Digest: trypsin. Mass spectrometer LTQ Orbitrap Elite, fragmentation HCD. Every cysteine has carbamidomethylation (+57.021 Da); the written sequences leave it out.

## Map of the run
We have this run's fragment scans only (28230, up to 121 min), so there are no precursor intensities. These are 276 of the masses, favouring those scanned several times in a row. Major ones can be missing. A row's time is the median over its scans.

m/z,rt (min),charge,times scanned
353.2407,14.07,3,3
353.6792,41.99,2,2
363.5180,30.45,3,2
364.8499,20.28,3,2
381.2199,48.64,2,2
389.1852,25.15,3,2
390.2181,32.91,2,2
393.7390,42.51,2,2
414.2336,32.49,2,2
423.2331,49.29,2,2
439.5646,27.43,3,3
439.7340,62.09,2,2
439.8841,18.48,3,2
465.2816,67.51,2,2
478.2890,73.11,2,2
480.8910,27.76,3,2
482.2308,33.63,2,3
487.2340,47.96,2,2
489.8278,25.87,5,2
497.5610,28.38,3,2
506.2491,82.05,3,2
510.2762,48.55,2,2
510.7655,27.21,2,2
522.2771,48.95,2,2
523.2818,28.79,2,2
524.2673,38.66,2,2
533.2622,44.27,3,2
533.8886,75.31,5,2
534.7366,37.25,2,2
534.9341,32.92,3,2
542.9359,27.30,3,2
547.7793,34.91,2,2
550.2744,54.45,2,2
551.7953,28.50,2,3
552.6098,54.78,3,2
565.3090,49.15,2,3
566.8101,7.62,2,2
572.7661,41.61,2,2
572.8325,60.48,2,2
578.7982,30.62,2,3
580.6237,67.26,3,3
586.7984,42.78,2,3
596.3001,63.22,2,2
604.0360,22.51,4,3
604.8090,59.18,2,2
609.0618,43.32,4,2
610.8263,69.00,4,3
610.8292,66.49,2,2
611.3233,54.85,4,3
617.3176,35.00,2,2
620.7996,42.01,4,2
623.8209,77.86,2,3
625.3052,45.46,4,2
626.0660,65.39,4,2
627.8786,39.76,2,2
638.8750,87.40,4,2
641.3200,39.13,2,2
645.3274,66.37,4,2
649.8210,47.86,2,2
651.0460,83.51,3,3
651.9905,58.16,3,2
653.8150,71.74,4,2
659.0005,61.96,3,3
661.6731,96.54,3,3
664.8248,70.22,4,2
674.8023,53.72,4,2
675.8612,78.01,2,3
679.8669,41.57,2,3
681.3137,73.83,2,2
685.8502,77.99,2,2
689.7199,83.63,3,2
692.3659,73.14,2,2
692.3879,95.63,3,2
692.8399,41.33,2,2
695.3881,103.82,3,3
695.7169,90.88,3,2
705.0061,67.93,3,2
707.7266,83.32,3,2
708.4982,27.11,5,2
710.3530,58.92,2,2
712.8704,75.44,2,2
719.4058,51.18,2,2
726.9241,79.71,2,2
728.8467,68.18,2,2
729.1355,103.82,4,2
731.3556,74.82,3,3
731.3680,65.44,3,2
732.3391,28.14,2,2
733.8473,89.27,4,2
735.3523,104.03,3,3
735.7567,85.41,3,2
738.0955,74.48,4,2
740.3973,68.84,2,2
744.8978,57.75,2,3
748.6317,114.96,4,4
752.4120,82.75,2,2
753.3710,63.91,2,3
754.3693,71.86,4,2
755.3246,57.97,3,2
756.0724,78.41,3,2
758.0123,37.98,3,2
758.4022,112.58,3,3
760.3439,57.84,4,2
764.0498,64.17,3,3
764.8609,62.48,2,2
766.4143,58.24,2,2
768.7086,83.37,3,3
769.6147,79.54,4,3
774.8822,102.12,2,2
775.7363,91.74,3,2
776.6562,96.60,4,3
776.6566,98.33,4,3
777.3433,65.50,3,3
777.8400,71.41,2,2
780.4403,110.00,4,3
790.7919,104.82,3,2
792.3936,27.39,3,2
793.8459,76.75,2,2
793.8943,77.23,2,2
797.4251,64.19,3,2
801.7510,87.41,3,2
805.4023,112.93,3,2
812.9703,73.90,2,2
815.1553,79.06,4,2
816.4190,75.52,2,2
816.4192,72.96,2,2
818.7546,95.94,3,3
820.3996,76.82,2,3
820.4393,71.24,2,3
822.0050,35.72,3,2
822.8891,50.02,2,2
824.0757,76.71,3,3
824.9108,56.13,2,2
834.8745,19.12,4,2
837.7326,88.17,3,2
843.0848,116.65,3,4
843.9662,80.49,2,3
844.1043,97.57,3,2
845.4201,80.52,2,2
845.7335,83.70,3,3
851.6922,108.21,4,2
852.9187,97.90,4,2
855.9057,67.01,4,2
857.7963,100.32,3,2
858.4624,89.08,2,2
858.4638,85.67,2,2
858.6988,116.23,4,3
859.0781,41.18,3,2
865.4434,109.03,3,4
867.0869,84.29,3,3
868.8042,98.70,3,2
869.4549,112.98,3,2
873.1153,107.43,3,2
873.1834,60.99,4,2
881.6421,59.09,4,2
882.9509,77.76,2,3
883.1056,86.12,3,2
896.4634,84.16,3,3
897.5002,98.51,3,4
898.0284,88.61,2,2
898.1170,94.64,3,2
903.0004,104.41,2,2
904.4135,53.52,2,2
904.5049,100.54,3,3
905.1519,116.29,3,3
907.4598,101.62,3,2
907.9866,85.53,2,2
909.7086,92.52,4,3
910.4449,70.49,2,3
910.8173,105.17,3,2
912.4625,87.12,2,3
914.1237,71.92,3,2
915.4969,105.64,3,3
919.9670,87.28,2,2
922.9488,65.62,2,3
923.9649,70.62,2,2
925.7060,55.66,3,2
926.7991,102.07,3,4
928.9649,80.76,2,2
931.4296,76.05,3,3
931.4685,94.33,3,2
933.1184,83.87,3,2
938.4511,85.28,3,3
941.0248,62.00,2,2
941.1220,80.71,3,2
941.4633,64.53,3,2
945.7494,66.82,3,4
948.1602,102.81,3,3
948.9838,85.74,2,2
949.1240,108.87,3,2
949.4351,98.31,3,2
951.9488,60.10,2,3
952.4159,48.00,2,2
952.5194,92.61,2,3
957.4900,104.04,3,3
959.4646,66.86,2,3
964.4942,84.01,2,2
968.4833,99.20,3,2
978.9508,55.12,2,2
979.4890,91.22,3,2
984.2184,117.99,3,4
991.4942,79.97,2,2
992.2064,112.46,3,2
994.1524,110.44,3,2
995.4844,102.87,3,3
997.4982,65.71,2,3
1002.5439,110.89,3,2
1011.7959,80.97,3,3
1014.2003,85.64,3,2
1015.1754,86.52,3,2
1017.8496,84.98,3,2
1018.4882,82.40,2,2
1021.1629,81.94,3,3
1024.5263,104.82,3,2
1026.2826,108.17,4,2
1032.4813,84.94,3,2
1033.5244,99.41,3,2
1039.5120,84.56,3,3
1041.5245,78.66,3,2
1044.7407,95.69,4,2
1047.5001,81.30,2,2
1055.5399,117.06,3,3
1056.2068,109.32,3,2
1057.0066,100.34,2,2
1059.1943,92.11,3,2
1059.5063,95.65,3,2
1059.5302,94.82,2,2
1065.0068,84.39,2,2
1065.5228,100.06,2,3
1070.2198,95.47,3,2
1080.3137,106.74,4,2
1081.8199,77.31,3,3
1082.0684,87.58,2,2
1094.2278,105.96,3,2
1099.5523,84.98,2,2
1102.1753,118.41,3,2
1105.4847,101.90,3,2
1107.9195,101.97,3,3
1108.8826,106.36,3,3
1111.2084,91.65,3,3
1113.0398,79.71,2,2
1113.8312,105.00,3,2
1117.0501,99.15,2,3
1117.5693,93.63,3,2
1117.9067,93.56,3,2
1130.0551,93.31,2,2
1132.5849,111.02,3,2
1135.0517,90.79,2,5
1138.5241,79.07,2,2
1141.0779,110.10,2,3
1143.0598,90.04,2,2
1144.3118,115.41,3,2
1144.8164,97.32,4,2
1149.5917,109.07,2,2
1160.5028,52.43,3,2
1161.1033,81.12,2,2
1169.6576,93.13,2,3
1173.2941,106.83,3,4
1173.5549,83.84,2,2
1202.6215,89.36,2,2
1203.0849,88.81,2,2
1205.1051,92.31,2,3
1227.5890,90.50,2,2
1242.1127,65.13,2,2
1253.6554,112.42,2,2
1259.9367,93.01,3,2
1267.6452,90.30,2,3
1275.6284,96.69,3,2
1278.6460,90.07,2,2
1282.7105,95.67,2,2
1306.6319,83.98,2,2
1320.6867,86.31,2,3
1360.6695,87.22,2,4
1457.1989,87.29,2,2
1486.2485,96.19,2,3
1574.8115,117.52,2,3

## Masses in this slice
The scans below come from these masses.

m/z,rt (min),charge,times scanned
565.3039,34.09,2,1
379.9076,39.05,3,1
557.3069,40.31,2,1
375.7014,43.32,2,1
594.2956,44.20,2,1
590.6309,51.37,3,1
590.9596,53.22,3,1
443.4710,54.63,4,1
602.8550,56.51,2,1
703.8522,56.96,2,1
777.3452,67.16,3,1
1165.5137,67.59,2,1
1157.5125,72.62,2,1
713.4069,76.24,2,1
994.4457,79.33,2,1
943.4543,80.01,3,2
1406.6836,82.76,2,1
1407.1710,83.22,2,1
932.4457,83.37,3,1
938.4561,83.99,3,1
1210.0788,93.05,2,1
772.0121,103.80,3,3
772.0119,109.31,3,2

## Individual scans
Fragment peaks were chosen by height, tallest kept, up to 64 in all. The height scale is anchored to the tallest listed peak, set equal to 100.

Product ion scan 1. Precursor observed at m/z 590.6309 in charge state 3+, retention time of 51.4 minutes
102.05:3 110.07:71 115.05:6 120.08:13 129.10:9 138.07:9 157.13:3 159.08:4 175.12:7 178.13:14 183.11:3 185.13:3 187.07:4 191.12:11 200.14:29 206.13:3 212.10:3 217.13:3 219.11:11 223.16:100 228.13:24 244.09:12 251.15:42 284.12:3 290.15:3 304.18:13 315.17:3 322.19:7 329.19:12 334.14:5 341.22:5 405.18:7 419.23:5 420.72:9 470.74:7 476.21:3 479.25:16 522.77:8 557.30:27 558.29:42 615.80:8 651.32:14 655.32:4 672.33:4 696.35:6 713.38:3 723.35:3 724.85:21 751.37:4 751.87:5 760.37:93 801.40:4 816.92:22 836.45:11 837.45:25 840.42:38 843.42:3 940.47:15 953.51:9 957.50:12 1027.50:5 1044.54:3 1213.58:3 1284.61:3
Best candidate: HIAFADASPFGNGRPGR, firm, 99%
Fragment ions: 110.07 (H immonium), 120.08 (F immonium), 157.13 (internal IA-CO), 159.08 (internal AS), 175.12 (y1), 185.13 (internal IA), 187.07 (internal AD), 191.12 (internal AF-CO), 219.11 (internal AF), 223.16 (a2), 251.15 (b2), 290.15 (internal AFA), 304.18 (b3-H2O), 322.19 (b3), 329.19 (y3), 334.14 (internal FAD), 405.18 (internal AFAD), 470.74 (y9-NH3²⁺), 479.25 (y9²⁺), 522.77 (y10²⁺), 558.29 (y11²⁺), 615.80 (y12²⁺), 651.32 (y13²⁺), 655.32 (b6), 696.35 (y7-NH3), 713.38 (y7), 724.85 (y14²⁺), 751.37 (y15-H2O²⁺), 751.87 (y15-NH3²⁺), 760.37 (y15²⁺), 816.92 (y16²⁺), 843.42 (y8-NH3), 940.47 (y9-NH3), 957.50 (y9), 1027.50 (y10-NH3), 1044.54 (y10), 1213.58 (y12-NH3), 1284.61 (y13-NH3)

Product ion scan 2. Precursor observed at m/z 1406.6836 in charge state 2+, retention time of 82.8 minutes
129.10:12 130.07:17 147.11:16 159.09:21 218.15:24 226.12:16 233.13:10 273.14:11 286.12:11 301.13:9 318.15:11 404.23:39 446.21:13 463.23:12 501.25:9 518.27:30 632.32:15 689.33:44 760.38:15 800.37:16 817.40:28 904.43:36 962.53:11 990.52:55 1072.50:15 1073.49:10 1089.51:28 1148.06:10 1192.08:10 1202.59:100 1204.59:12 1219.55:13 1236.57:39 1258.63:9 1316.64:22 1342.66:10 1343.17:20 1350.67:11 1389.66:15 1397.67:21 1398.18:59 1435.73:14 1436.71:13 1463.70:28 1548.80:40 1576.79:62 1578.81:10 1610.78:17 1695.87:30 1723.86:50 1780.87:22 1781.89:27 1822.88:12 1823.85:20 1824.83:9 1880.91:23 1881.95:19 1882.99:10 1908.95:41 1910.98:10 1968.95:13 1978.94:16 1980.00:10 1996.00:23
Best candidate: AGPYGQIFRPDNFIFGQSGAGNNWAK, tentative, 50%; AGPYGQLFRPDNFIFGQSGAGNNWAK, tentative, 50%
The sequence fits with Ile and with Leu.
Fragment ions, assuming the first: 129.10 (y1-H2O), 147.11 (y1), 159.09 (W immonium), 218.15 (y2), 226.12 (b3), 273.14 (internal NW-CO), 286.12 (internal GNN), 301.13 (internal NW), 318.15 (internal GPY), 404.23 (y3), 446.21 (b5), 501.25 (y4-NH3), 518.27 (y4), 632.32 (y5), 689.33 (y6), 760.38 (y7), 800.37 (y8-NH3), 817.40 (y8), 904.43 (y9), 962.53 (a9), 990.52 (b9), 1072.50 (y11-NH3), 1089.51 (y11), 1148.06 (b22²⁺), 1202.59 (b11), 1219.55 (y12-NH3), 1236.57 (y12), 1316.64 (b12), 1342.66 (y24²⁺), 1343.17 (y24²⁺ iso1), 1397.67 (p-H2O²⁺), 1398.18 (p-NH3²⁺), 1463.70 (b13), 1548.80 (a14), 1576.79 (b14), 1610.78 (y15), 1695.87 (a15), 1723.86 (b15), 1780.87 (b16), 1781.89 (b16 iso1), 1822.88 (y17), 1908.95 (b17), 1978.94 (y18), 1996.00 (b18)

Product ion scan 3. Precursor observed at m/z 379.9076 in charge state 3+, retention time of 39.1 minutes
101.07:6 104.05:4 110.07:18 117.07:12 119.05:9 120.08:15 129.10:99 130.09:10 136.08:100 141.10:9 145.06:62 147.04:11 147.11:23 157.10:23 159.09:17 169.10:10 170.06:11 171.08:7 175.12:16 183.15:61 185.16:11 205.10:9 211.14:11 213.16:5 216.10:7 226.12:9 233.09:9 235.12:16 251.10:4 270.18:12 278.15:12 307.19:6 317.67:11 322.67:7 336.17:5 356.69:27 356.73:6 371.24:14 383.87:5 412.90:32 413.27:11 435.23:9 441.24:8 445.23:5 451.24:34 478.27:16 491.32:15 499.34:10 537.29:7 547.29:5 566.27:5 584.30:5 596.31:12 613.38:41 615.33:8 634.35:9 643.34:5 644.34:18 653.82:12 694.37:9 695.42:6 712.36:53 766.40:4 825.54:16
Best candidate: GVGVIVNKPVR, firm, 99%
Fragment ions: 129.10 (a2), 157.10 (b2), 175.12 (y1), 270.18 (internal GVI), 307.19 (y5²⁺), 356.73 (y6²⁺), 371.24 (y3), 413.27 (y7²⁺), 491.32 (y9²⁺), 499.34 (y4), 613.38 (y5), 695.42 (y6-NH3), 825.54 (y7)

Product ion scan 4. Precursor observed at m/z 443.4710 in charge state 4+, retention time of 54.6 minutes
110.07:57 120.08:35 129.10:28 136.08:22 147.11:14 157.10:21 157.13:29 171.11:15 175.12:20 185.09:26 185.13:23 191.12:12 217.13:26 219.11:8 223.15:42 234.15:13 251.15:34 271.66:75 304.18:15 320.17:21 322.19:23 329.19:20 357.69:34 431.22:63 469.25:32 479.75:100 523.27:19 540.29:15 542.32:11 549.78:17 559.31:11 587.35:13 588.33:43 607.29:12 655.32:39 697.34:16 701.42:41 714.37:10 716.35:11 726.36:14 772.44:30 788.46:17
Relative to scan 1, this peptide measures about 0.98 Da heavier. Recurring here: that scan's b2, b3, b6, y1 and y3. Moved by the same mass, divided by the ion's charge: that scan's y7 to 714.37, y9²⁺ to 479.75, y10²⁺ to 523.27.
Best candidate: HIAFADASPFGN[Deamidated]GRPGR, firm, 99%
Fragment ions: 110.07 (H immonium), 120.08 (F immonium), 157.10 (internal SP-CO), 157.13 (internal IA-CO), 175.12 (y1), 185.09 (internal SP), 185.13 (internal IA), 191.12 (internal AF-CO), 219.11 (internal AF), 223.15 (a2), 251.15 (b2), 271.66 (y5²⁺), 304.18 (b3-H2O), 320.17 (y9³⁺), 322.19 (b3), 329.19 (y3), 357.69 (y7²⁺), 431.22 (y8²⁺), 469.25 (b4), 479.75 (y9²⁺), 523.27 (y10²⁺), 540.29 (b5), 542.32 (y5), 549.78 (y11-H2O²⁺), 607.29 (y12-H2O²⁺), 655.32 (b6), 697.34 (y7-NH3), 714.37 (y7), 716.35 (y14-H2O²⁺), 726.36 (b7)

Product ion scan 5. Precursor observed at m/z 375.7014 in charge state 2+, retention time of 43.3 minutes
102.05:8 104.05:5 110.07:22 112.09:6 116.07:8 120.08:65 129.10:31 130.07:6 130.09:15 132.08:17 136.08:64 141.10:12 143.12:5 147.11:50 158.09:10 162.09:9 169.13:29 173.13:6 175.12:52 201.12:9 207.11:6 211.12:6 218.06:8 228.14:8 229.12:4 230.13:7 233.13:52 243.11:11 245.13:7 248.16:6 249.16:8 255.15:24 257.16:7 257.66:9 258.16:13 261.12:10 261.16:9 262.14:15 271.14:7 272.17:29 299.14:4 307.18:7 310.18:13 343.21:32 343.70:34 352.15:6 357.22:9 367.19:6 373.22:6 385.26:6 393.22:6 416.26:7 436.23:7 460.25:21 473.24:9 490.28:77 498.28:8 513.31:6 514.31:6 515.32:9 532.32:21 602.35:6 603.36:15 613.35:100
Best candidate: none found

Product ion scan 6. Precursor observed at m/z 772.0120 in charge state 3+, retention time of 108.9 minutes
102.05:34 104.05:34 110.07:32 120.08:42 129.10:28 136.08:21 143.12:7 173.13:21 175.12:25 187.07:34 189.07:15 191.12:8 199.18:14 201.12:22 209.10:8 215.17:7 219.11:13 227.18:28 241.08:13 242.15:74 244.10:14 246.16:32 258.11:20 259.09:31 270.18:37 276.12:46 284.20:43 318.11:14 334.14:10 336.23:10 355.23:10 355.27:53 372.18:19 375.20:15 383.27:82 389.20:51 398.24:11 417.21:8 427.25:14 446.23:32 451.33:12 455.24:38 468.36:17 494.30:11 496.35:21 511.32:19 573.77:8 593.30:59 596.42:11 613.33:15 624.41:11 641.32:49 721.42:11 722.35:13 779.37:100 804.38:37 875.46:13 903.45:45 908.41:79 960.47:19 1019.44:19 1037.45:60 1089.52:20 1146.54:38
Best candidate: AFVHWYVGEGMEEGEFAEAR, firm, 99%
Fragment ions: 102.05 (E immonium), 104.05 (M immonium), 110.07 (H immonium), 120.08 (F immonium), 136.08 (Y immonium), 175.12 (y1), 187.07 (internal GE), 189.07 (internal GM), 191.12 (a2), 219.11 (b2), 241.08 (internal EE-H2O), 244.10 (internal GEG), 246.16 (y2), 259.09 (internal EE), 318.11 (internal EGM), 334.14 (internal GEF), 375.20 (y3), 446.23 (y4), 455.24 (b4), 573.77 (b10²⁺), 593.30 (y5), 613.33 (a5), 641.32 (b5), 722.35 (y6), 779.37 (y7), 804.38 (b6), 903.45 (b7), 908.41 (y8), 960.47 (b8), 1019.44 (y9-H2O), 1037.45 (y9), 1089.52 (b9), 1146.54 (b10)

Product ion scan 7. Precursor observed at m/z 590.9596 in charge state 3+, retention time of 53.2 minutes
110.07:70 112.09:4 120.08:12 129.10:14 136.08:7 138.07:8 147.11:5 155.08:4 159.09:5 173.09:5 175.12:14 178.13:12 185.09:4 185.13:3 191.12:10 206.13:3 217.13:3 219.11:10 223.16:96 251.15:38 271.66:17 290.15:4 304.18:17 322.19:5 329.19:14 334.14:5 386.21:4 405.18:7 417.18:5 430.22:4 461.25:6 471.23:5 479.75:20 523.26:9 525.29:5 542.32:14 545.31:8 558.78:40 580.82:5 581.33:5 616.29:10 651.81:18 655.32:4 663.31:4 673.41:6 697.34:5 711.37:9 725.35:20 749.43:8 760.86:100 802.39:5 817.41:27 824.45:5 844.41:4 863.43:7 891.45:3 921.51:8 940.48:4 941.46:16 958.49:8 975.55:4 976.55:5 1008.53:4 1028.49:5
Same neutral mass as scan 4, at another charge. Shared peaks include that scan's b3, b6, y1, y3, y5, y5²⁺, y9²⁺ and y10²⁺.
Best candidate: HIAFADASPFGN[Deamidated]GRPGR, firm, 99%
Fragment ions: 110.07 (H immonium), 112.09 (R-NH3 immonium), 120.08 (F immonium), 155.08 (internal PG), 175.12 (y1), 185.09 (internal SP), 185.13 (internal IA), 191.12 (internal AF-CO), 219.11 (internal AF), 223.16 (a2), 251.15 (b2), 271.66 (y5²⁺), 290.15 (internal AFA), 304.18 (b3-H2O), 322.19 (b3), 329.19 (y3), 334.14 (internal FAD), 405.18 (internal AFAD), 417.18 (internal PFGN[Deamidated]), 471.23 (y9-NH3²⁺), 479.75 (y9²⁺), 523.26 (y10²⁺), 525.29 (y5-NH3), 542.32 (y5), 558.78 (y11²⁺), 616.29 (y12²⁺), 651.81 (y13²⁺), 655.32 (b6), 697.34 (y7-NH3), 725.35 (y14²⁺), 760.86 (y15²⁺), 817.41 (y16²⁺), 844.41 (y8-NH3), 941.46 (y9-NH3), 958.49 (y9), 1028.49 (y10-NH3)

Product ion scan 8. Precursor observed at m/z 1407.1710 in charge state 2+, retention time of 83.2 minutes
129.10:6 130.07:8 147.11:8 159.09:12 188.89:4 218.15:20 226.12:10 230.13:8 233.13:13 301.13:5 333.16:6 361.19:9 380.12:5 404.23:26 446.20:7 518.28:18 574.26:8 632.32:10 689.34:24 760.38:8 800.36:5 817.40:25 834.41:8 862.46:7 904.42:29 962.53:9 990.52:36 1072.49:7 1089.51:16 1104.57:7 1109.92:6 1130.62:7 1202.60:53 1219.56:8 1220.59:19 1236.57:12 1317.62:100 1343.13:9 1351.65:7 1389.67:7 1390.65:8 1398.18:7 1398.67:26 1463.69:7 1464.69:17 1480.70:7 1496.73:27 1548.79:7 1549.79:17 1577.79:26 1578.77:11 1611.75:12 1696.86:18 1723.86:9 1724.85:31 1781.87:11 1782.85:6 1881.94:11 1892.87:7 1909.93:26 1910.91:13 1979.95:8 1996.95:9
Best candidate: AGPYGQIFRPDN[Deamidated]FIFGQSGAGNNWAK, tentative, 50%; AGPYGQLFRPDN[Deamidated]FIFGQSGAGNNWAK, tentative, 50%
The sequence fits with Ile and with Leu.
Fragment ions, assuming the first: 129.10 (y1-H2O), 147.11 (y1), 159.09 (W immonium), 218.15 (y2), 226.12 (b3), 301.13 (internal NW), 333.16 (internal FGQ), 404.23 (y3), 446.20 (b5), 518.28 (y4), 574.26 (b6), 632.32 (y5), 689.34 (y6), 760.38 (y7), 800.36 (y8-NH3), 817.40 (y8), 834.41 (b8), 904.42 (y9), 962.53 (a9), 990.52 (b9), 1072.49 (y11-NH3), 1089.51 (y11), 1202.60 (b11), 1219.56 (y12-NH3), 1236.57 (y12), 1317.62 (b12), 1343.13 (y24²⁺), 1398.18 (p-H2O²⁺), 1398.67 (p-NH3²⁺), 1464.69 (b13), 1496.73 (y14), 1549.79 (a14), 1577.79 (b14), 1611.75 (y15), 1696.86 (a15), 1724.85 (b15), 1781.87 (b16), 1881.94 (a17), 1909.93 (b17), 1979.95 (y18), 1996.95 (b18)

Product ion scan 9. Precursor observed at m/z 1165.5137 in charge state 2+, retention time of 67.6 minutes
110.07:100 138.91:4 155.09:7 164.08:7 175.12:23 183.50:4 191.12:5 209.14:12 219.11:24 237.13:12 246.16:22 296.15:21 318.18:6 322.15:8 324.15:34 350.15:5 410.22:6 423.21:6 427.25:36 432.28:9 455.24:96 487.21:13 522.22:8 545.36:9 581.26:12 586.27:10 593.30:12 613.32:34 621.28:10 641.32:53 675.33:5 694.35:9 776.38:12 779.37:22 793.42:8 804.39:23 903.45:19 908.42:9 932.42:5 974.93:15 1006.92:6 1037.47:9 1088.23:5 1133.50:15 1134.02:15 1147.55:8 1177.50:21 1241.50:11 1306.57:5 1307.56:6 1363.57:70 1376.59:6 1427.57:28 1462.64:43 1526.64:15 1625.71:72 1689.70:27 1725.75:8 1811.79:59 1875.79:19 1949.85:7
Relative to scan 6, the neutral mass is about 16.00 Da heavier. The peaks in common include scan 6's b6, b7, y1, y2, y5, y7, y8 and y9.
Best candidate: AFVHWYVGEGM[Oxidation]EEGEFAEAR, firm, 99%
Fragment ions: 110.07 (H immonium), 175.12 (y1), 191.12 (a2), 209.14 (internal VH-CO), 219.11 (b2), 237.13 (internal VH), 246.16 (y2), 296.15 (internal HW-CO), 318.18 (b3), 324.15 (internal HW), 350.15 (internal WY), 423.21 (internal VHW), 427.25 (a4), 455.24 (b4), 487.21 (internal HWY), 586.27 (internal VHWY), 593.30 (y5), 613.32 (a5), 641.32 (b5), 776.38 (a6), 779.37 (y7), 804.39 (b6), 903.45 (b7), 908.42 (y8), 974.93 (y17-CH4SO²⁺), 1006.92 (y17²⁺), 1037.47 (y9), 1241.50 (y11), 1363.57 (y13-CH4SO), 1427.57 (y13), 1462.64 (y14-CH4SO), 1526.64 (y14), 1625.71 (y15-CH4SO), 1689.70 (y15), 1811.79 (y16-CH4SO), 1875.79 (y16)

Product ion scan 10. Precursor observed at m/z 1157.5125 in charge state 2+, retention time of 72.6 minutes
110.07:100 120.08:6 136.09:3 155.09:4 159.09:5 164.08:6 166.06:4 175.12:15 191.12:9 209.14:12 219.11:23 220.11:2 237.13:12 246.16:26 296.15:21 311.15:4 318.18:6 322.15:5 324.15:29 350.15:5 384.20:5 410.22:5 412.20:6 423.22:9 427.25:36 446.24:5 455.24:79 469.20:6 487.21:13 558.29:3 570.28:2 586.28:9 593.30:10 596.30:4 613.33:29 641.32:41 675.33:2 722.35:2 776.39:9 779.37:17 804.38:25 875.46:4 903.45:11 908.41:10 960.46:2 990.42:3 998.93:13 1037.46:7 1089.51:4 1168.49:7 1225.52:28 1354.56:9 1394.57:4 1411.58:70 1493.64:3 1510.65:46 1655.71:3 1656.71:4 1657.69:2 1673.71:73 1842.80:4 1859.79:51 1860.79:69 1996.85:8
Same neutral mass as scan 6, at another charge, but 36 min earlier. Shared peaks include scan 6's y1, y2, y4, y5, y6, y7, y8 and y9.
Best candidate: AFVHWYVGEGMEEGEFAEAR, firm, 99%
Fragment ions: 110.07 (H immonium), 120.08 (F immonium), 159.09 (W immonium), 175.12 (y1), 191.12 (a2), 209.14 (internal VH-CO), 219.11 (b2), 237.13 (internal VH), 246.16 (y2), 296.15 (internal HW-CO), 318.18 (b3), 322.15 (internal WY-CO), 324.15 (internal HW), 350.15 (internal WY), 384.20 (internal FVH), 423.22 (internal VHW), 427.25 (a4), 446.24 (y4), 455.24 (b4), 487.21 (internal HWY), 570.28 (internal FVHW), 586.28 (internal VHWY), 593.30 (y5), 613.33 (a5), 641.32 (b5), 722.35 (y6), 776.39 (a6), 779.37 (y7), 804.38 (b6), 903.45 (b7), 908.41 (y8), 960.46 (b8), 990.42 (y17-NH3²⁺), 998.93 (y17²⁺), 1037.46 (y9), 1089.51 (b9), 1168.49 (y10), 1225.52 (y11), 1354.56 (y12), 1394.57 (y13-NH3), 1411.58 (y13), 1510.65 (y14), 1655.71 (y15-H2O), 1656.71 (y15-H2O iso1), 1673.71 (y15), 1859.79 (y16), 1860.79 (y16 iso1), 1996.85 (y17)

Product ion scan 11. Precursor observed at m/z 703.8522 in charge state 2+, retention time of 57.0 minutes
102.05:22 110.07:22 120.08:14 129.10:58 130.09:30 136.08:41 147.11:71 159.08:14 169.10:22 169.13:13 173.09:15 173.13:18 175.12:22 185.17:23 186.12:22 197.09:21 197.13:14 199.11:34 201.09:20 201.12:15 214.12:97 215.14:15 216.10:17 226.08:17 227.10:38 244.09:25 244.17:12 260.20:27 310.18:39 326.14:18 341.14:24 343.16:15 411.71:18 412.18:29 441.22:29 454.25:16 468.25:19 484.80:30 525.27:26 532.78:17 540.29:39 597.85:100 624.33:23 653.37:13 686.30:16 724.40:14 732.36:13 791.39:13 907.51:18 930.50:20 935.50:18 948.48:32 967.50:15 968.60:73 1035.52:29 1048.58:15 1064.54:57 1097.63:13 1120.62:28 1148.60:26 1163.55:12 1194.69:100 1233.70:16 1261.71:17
Best candidate: VNEPDQAIVMYK, firm, 99%
Fragment ions: 102.05 (E immonium), 129.10 (y1-H2O), 130.09 (y1-NH3), 136.08 (Y immonium), 147.11 (y1), 186.12 (a2), 197.09 (b2-NH3), 214.12 (b2), 310.18 (y2), 326.14 (b3-NH3), 341.14 (internal NEP), 343.16 (b3), 412.18 (internal PDQA), 441.22 (y3), 525.27 (internal PDQAI), 532.78 (y9²⁺), 540.29 (y4), 624.33 (internal PDQAIV), 653.37 (y5), 724.40 (y6), 948.48 (b9-H2O), 967.50 (y8), 1064.54 (y9)

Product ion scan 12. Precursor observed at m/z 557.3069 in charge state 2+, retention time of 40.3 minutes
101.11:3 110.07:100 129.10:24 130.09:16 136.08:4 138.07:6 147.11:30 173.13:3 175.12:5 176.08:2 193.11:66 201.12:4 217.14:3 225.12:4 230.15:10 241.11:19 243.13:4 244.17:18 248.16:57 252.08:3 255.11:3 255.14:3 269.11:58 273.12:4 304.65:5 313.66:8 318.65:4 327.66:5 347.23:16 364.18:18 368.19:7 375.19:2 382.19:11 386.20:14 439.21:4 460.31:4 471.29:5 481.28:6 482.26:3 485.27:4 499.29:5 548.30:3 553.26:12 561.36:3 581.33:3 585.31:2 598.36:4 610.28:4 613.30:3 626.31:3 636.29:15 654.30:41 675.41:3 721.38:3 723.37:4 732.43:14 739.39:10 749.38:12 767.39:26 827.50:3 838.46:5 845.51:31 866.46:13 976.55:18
Best candidate: HMLGNTLVTK, firm, 99%
Fragment ions: 101.11 (K immonium), 110.07 (H immonium), 129.10 (y1-H2O), 130.09 (y1-NH3), 147.11 (y1), 173.13 (internal VT-CO), 201.12 (internal VT), 230.15 (y2-H2O), 241.11 (a2), 248.16 (y2), 255.11 (internal GNT-H2O), 269.11 (b2), 273.12 (internal GNT), 318.65 (b6-H2O²⁺), 327.66 (b6²⁺), 347.23 (y3), 364.18 (b3-H2O), 375.19 (b7-H2O²⁺), 382.19 (b3), 386.20 (internal LGNT), 439.21 (b4), 460.31 (y4), 548.30 (p-H2O²⁺), 553.26 (b5), 561.36 (y5), 626.31 (a6), 636.29 (b6-H2O), 654.30 (b6), 675.41 (y6), 732.43 (y7), 739.39 (a7), 749.38 (b7-H2O), 767.39 (b7), 827.50 (y8-H2O), 838.46 (a8), 845.51 (y8), 866.46 (b8), 976.55 (y9)

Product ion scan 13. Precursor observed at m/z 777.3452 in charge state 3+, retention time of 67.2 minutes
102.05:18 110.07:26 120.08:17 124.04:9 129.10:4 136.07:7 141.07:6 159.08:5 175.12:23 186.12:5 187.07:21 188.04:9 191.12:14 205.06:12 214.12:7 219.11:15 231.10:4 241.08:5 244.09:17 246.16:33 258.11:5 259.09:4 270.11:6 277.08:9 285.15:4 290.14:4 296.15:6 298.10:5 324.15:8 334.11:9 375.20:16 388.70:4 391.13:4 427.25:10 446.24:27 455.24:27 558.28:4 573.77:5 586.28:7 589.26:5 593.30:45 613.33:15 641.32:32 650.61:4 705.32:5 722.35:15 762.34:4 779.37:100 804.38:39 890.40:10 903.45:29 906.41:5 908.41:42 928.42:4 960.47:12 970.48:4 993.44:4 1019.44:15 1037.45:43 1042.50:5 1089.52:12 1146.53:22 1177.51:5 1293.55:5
The same neutral mass as scan 9, at another charge and at about the same time. The peaks in common include scan 9's b6, b7, y1, y2, y5, y7, y8 and y9.
Best candidate: AFVHWYVGEGM[Oxidation]EEGEFAEAR, firm, 99%
Fragment ions: 102.05 (E immonium), 110.07 (H immonium), 120.08 (F immonium), 136.07 (Y immonium), 159.08 (internal GE-CO), 175.12 (y1), 187.07 (internal GE), 191.12 (a2), 205.06 (internal GM[Oxidation]), 219.11 (b2), 231.10 (internal EE-CO), 241.08 (internal EE-H2O), 244.09 (internal GEG), 246.16 (y2), 259.09 (internal EE), 277.08 (internal M[Oxidation]E), 296.15 (internal HW-CO), 324.15 (internal HW), 334.11 (internal EGM[Oxidation]), 375.20 (y3), 391.13 (internal GEGM[Oxidation]), 427.25 (a4), 446.24 (y4), 455.24 (b4), 573.77 (b10²⁺), 586.28 (internal VHWY), 593.30 (y5), 613.33 (a5), 641.32 (b5), 705.32 (y6-NH3), 722.35 (y6), 762.34 (y7-NH3), 779.37 (y7), 804.38 (b6), 890.40 (y8-H2O), 903.45 (b7), 908.41 (y8), 960.47 (b8), 1019.44 (y9-H2O), 1037.45 (y9), 1089.52 (b9), 1146.53 (b10), 1177.51 (y11-CH4SO)

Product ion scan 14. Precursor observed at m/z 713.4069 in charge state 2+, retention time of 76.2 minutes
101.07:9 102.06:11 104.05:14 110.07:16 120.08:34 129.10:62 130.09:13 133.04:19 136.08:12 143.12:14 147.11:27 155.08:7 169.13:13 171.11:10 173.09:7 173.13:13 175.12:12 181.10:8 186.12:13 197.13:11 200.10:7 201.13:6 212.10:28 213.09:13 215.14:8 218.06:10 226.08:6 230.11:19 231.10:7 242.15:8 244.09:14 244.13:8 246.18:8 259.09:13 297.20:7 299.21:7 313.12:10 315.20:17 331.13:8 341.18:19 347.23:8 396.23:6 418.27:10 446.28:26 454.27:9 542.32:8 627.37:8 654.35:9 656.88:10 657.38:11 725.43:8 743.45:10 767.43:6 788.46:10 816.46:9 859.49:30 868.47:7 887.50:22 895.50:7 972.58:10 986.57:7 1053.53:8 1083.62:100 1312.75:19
Best candidate: ATGIPVAQLLTGER, good, 95%
Fragment ions: 101.07 (Q immonium), 102.06 (E immonium), 155.08 (b2-H2O), 173.09 (b2), 175.12 (y1), 212.10 (b3-H2O), 230.11 (b3), 396.23 (internal PVAQ), 542.32 (y10²⁺), 627.37 (y12²⁺), 816.46 (y7), 887.50 (y8), 986.57 (y9), 1083.62 (y10)

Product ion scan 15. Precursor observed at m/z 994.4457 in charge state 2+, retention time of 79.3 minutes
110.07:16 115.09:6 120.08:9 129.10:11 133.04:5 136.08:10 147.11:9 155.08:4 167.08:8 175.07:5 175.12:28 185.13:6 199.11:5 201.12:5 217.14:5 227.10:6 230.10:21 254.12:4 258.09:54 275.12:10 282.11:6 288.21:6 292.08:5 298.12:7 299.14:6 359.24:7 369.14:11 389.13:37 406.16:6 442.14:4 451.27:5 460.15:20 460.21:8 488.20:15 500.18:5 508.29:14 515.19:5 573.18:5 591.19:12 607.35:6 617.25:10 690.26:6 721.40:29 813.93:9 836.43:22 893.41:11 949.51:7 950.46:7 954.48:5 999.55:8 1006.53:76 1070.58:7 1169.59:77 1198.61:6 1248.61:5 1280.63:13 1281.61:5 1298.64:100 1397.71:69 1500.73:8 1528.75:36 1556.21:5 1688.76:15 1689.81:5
Best candidate: DSPCMVEYGIDNVGYLR, firm, 99%
Fragment ions: 133.04 (C(cam) immonium), 136.08 (Y immonium), 175.07 (a2), 175.12 (y1), 230.10 (internal PC-CO), 258.09 (internal PC), 282.11 (b3-H2O), 288.21 (y2), 292.08 (internal CM), 389.13 (internal PCM), 442.14 (b4-H2O), 451.27 (y3), 460.15 (b4), 488.20 (internal PCMV), 508.29 (y4), 573.18 (b5-H2O), 591.19 (b5), 607.35 (y5), 617.25 (internal PCMVE), 690.26 (b6), 721.40 (y6), 836.43 (y7), 893.41 (y15²⁺), 949.51 (y8), 1006.53 (y9), 1169.59 (y10), 1280.63 (y11-H2O), 1281.61 (y11-NH3), 1298.64 (y11), 1397.71 (y12), 1528.75 (y13), 1688.76 (y14)

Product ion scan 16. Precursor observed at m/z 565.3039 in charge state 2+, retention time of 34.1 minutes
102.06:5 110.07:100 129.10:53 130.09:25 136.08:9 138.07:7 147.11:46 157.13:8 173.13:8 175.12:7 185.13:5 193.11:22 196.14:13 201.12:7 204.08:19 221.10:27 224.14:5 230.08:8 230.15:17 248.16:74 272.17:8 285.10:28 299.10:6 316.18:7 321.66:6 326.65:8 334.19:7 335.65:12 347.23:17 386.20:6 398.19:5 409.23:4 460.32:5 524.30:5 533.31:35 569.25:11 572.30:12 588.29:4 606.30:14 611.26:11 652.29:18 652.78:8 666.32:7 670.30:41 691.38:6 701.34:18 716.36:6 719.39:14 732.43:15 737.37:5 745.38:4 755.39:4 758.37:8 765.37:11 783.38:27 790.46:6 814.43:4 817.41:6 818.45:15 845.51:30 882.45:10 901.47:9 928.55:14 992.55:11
Against scan 12, this peptide measures about 15.99 Da heavier. Shared peaks include that scan's y1, y2, y3, y4, y7 and y8. Shifted by that mass, divided by the ion's charge: that scan's b2 to 285.10, b3 to 398.19, b5 to 569.25, b6 to 670.30, b6²⁺ to 335.65.
Best candidate: HM[Oxidation]LGNTLVTK, firm, 99%
Fragment ions: 110.07 (H immonium), 129.10 (y1-H2O), 130.09 (y1-NH3), 147.11 (y1), 173.13 (internal VT-CO), 201.12 (internal VT), 221.10 (b2-CH4SO), 230.15 (y2-H2O), 248.16 (y2), 285.10 (b2), 326.65 (b6-H2O²⁺), 334.19 (b3-CH4SO), 335.65 (b6²⁺), 347.23 (y3), 386.20 (internal LGNT), 398.19 (b3), 460.32 (y4), 533.31 (p-CH4SO²⁺), 569.25 (b5), 606.30 (b6-CH4SO), 652.29 (b6-H2O), 670.30 (b6), 719.39 (b7-CH4SO), 732.43 (y7), 755.39 (a7), 765.37 (b7-H2O), 783.38 (b7), 818.45 (b8-CH4SO), 845.51 (y8), 882.45 (b8), 992.55 (y9)

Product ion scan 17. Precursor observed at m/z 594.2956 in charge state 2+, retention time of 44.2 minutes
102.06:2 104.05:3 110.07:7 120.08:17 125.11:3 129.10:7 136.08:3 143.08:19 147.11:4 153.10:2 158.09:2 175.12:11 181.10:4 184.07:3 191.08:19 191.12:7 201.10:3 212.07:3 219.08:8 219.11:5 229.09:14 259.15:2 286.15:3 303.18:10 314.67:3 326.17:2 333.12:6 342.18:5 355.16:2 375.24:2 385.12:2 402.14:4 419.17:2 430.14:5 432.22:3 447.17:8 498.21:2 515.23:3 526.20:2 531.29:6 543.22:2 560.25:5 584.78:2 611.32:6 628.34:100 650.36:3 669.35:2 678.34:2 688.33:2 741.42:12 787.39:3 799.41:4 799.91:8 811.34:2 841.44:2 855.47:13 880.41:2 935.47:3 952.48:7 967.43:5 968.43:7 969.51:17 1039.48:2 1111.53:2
Best candidate: SMNNLPVEQR, firm, 99%
Fragment ions: 102.06 (E immonium), 104.05 (M immonium), 158.09 (y1-NH3), 175.12 (y1), 191.08 (a2), 201.10 (internal NN-CO), 219.08 (b2), 229.09 (internal NN), 286.15 (y2-NH3), 303.18 (y2), 314.67 (y5²⁺), 333.12 (b3), 342.18 (internal NNL), 419.17 (a4), 430.14 (b4-NH3), 432.22 (y3), 447.17 (b4), 531.29 (y4), 543.22 (b5-NH3), 560.25 (b5), 611.32 (y5-NH3), 628.34 (y5), 741.42 (y6), 855.47 (y7), 952.48 (y8-NH3), 969.51 (y8)

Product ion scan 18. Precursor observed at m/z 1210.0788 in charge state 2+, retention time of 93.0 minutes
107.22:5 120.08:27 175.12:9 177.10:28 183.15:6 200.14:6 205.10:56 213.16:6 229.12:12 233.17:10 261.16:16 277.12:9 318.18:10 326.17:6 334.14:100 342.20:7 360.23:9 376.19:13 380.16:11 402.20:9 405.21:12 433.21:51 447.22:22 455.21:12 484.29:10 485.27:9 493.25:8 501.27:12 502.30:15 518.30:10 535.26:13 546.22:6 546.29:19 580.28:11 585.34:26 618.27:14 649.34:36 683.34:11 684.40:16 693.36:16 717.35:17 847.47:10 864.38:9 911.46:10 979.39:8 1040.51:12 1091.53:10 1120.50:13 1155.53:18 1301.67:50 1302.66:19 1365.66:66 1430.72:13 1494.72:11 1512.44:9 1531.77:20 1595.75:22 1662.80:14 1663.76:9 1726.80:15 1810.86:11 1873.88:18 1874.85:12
Best candidate: GFEVLFMTEPIDEYVM[Oxidation]QQVK, firm, 99%
Fragment ions: 120.08 (F immonium), 177.10 (a2), 205.10 (b2), 213.16 (internal VL), 229.12 (internal EV), 233.17 (internal LF-CO), 261.16 (internal LF), 277.12 (internal FE), 326.17 (internal PID), 334.14 (b3), 342.20 (internal EVL), 360.23 (internal VLF), 376.19 (internal FEV), 380.16 (internal FMT), 405.21 (a4), 433.21 (b4), 455.21 (internal EPID), 484.29 (y4-H2O), 485.27 (y4-NH3), 493.25 (internal LFMT), 502.30 (y4), 518.30 (a5), 546.29 (b5), 585.34 (y5-CH4SO), 618.27 (internal PIDEY), 649.34 (y5), 683.34 (y11²⁺), 684.40 (y6-CH4SO), 693.36 (b6), 717.35 (internal PIDEYV), 847.47 (y7-CH4SO), 911.46 (y7), 1040.51 (y8), 1155.53 (y9), 1301.67 (y11-CH4SO), 1365.66 (y11), 1430.72 (y12-CH4SO), 1494.72 (y12), 1531.77 (y13-CH4SO), 1595.75 (y13), 1662.80 (y14-CH4SO), 1726.80 (y14), 1873.88 (y15)

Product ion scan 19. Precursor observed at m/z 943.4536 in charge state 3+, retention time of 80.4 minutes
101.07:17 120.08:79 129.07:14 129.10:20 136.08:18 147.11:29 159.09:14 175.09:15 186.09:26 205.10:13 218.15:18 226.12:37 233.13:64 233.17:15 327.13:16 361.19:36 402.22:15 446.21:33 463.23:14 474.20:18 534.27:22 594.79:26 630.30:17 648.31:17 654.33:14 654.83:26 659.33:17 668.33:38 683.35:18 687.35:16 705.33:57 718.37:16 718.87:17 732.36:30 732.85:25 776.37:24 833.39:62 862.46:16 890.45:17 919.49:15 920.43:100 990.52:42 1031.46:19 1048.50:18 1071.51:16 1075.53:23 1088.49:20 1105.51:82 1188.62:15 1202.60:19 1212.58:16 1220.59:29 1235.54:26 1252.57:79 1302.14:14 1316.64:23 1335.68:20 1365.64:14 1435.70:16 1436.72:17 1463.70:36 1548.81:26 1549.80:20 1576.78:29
Best candidate: AGPYGQIFRPDNFIFGQSGAGNNW[Oxidation]AK, speculative, 35%; AGPYGQLFRPDNFIFGQSGAGNNW[Oxidation]AK, speculative, 35%
The sequence fits with Ile and with Leu.
Fragment ions, assuming the first: 101.07 (a2), 120.08 (F immonium), 129.07 (b2), 129.10 (y1-H2O), 136.08 (Y immonium), 147.11 (y1), 159.09 (W immonium), 186.09 (internal GQ), 205.10 (internal FG), 218.15 (y2), 226.12 (b3), 327.13 (internal PDN), 402.22 (y3-H2O), 446.21 (b5), 474.20 (internal PDNF), 534.27 (y4), 648.31 (y5), 687.35 (b7), 705.33 (y6), 732.36 (b13²⁺), 776.37 (y7), 833.39 (y8), 920.43 (y9), 990.52 (b9), 1031.46 (y10-NH3), 1048.50 (y10), 1071.51 (y19²⁺), 1088.49 (y11-NH3), 1105.51 (y11), 1202.60 (b11), 1220.59 (y22²⁺), 1235.54 (y12-NH3), 1252.57 (y12), 1302.14 (y23²⁺), 1316.64 (b12), 1365.64 (y13), 1463.70 (b13), 1576.78 (b14)

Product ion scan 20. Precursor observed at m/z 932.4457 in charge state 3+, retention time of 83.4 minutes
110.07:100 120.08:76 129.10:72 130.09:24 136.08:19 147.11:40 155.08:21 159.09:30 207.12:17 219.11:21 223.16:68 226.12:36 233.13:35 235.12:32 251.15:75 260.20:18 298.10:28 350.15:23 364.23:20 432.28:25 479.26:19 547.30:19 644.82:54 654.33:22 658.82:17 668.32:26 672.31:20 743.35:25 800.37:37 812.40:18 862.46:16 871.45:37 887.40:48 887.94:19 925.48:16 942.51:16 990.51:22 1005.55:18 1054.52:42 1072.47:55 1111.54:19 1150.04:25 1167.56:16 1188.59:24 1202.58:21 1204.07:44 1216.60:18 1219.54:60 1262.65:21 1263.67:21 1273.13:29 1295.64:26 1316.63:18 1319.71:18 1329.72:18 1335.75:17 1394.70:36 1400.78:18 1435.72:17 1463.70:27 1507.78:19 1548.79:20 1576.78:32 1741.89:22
Best candidate: AGPYGQIFRPDNFIFGQSGAGN[Ammonia-loss]NWAK, speculative, 25%; AGPYGQLFRPDNFIFGQSGAGN[Ammonia-loss]NWAK, speculative, 25%; AGPYGQIFRPDNFIFGQSGAGNN[Ammonia-loss]WAK, speculative, 25%
Fragment ions, assuming the first: 120.08 (F immonium), 129.10 (y1-H2O), 130.09 (y1-NH3), 136.08 (Y immonium), 147.11 (y1), 159.09 (W immonium), 226.12 (b3), 658.82 (b12²⁺), 672.31 (y6), 743.35 (y7), 800.37 (y8), 887.40 (y9), 990.51 (b9), 1072.47 (y11), 1111.54 (y20²⁺), 1202.58 (b11), 1204.07 (y22²⁺), 1219.54 (y12), 1316.63 (b12), 1463.70 (b13), 1548.79 (a14), 1576.78 (b14)

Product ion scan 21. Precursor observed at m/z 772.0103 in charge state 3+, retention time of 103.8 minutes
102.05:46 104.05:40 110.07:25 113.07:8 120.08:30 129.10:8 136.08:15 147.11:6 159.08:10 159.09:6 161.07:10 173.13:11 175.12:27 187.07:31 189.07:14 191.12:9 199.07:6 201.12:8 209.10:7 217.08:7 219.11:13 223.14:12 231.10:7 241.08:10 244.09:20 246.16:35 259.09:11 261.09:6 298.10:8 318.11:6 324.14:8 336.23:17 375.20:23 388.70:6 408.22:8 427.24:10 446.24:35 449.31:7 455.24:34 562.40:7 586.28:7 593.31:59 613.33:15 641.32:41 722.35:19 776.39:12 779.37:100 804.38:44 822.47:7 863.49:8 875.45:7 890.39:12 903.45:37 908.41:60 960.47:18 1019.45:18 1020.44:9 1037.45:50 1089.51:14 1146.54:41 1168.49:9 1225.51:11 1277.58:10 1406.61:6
The same neutral mass as scan 10, in a different charge state, but 31 min later. Recurring here: scan 10's y4, y5, y6, y7, y8, y9, y10 and y11.
Best candidate: AFVHWYVGEGMEEGEFAEAR, firm, 99%
Fragment ions: 102.05 (E immonium), 104.05 (M immonium), 110.07 (H immonium), 120.08 (F immonium), 136.08 (Y immonium), 159.08 (internal GE-CO), 159.09 (W immonium), 161.07 (internal GM-CO), 175.12 (y1), 187.07 (internal GE), 189.07 (internal GM), 191.12 (a2), 219.11 (b2), 231.10 (internal EE-CO), 241.08 (internal EE-H2O), 244.09 (internal GEG), 246.16 (y2), 259.09 (internal EE), 261.09 (internal ME), 318.11 (internal EGM), 324.14 (internal HW), 375.20 (y3), 427.24 (a4), 446.24 (y4), 455.24 (b4), 586.28 (internal VHWY), 593.31 (y5), 613.33 (a5), 641.32 (b5), 722.35 (y6), 776.39 (a6), 779.37 (y7), 804.38 (b6), 903.45 (b7), 908.41 (y8), 960.47 (b8), 1019.45 (y9-H2O), 1020.44 (y9-NH3), 1037.45 (y9), 1089.51 (b9), 1146.54 (b10), 1168.49 (y10), 1225.51 (y11), 1277.58 (b11), 1406.61 (b12)

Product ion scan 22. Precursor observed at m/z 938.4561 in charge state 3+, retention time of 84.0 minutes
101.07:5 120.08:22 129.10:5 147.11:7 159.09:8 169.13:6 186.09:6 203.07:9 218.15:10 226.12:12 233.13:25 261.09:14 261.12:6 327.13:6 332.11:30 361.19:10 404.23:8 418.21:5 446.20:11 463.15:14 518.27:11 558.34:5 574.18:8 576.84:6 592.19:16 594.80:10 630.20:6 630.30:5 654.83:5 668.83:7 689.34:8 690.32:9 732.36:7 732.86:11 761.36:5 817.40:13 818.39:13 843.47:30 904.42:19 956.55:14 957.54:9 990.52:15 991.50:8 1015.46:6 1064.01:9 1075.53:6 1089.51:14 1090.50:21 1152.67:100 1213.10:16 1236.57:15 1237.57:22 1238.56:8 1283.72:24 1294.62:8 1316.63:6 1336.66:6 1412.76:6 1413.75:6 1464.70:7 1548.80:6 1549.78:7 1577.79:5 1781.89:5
Best candidate: AGPYGQIFRPDN[Deamidated]FIFGQSGAGNNWAK, fair, 75%; AGPYGQIFRPDNFIFGQSGAGN[Deamidated]NWAK, speculative, 10%
The fragments leave the site open.
Fragment ions, assuming the first: 101.07 (a2), 120.08 (F immonium), 129.10 (y1-H2O), 147.11 (y1), 159.09 (W immonium), 186.09 (internal GAG), 218.15 (y2), 226.12 (b3), 404.23 (y3), 446.20 (b5), 518.27 (y4), 689.34 (y6), 732.86 (b13²⁺), 817.40 (y8), 904.42 (y9), 990.52 (b9), 1015.46 (y10-NH3), 1064.01 (y19²⁺), 1089.51 (y11), 1213.10 (y22²⁺), 1236.57 (y12), 1237.57 (y12 iso1), 1294.62 (y23²⁺), 1464.70 (b13), 1549.78 (a14), 1577.79 (b14), 1781.89 (b16)

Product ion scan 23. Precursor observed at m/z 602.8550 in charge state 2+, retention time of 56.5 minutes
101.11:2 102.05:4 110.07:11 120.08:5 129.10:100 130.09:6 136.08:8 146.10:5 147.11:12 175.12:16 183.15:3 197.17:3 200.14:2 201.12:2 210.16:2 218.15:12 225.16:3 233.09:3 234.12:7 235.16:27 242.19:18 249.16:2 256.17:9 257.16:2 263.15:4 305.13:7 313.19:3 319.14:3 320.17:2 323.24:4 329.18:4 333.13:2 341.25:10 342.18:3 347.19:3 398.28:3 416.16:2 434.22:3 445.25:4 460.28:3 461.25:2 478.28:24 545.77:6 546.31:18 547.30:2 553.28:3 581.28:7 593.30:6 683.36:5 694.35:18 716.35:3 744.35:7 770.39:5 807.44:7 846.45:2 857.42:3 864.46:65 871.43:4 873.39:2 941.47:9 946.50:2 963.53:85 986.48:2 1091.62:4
Best candidate: LKVGITDGFVR, firm, 99%
Fragment ions: 101.11 (K immonium), 120.08 (F immonium), 175.12 (y1), 225.16 (b2-NH3), 242.19 (b2), 257.16 (y2-NH3), 323.24 (b3-H2O), 341.25 (b3), 398.28 (b4), 461.25 (y4-NH3), 478.28 (y4), 546.31 (y10²⁺), 593.30 (y5), 694.35 (y6), 807.44 (y7), 846.45 (y8-H2O), 864.46 (y8), 946.50 (y9-NH3), 963.53 (y9), 1091.62 (y10)

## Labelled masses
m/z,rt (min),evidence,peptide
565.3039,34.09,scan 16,HM[Oxidation]LGNTLVTK
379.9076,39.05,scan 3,GVGVIVNKPVR
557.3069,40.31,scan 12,HMLGNTLVTK
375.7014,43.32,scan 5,unlabelled
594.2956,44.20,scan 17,SMNNLPVEQR
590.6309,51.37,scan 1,HIAFADASPFGNGRPGR
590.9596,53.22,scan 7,HIAFADASPFGN[Deamidated]GRPGR
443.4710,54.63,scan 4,HIAFADASPFGN[Deamidated]GRPGR
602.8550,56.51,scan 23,LKVGITDGFVR
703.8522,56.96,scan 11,VNEPDQAIVMYK
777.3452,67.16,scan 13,AFVHWYVGEGM[Oxidation]EEGEFAEAR
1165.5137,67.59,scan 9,AFVHWYVGEGM[Oxidation]EEGEFAEAR
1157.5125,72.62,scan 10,AFVHWYVGEGMEEGEFAEAR
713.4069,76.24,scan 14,ATGIPVAQLLTGER
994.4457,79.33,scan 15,DSPCMVEYGIDNVGYLR
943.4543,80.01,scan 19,AGPYGQIFRPDNFIFGQSGAGNNW[Oxidation]AK (only a guess)
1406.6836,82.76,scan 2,AGPYGQIFRPDNFIFGQSGAGNNWAK (I or L uncertain)
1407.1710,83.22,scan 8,AGPYGQIFRPDN[Deamidated]FIFGQSGAGNNWAK (I or L uncertain)
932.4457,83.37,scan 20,AGPYGQIFRPDNFIFGQSGAGN[Ammonia-loss]NWAK (only a guess)
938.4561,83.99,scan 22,AGPYGQIFRPDN[Deamidated]FIFGQSGAGNNWAK (site uncertain)
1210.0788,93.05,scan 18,GFEVLFMTEPIDEYVM[Oxidation]QQVK
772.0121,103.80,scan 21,AFVHWYVGEGMEEGEFAEAR
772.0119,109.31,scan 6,AFVHWYVGEGMEEGEFAEAR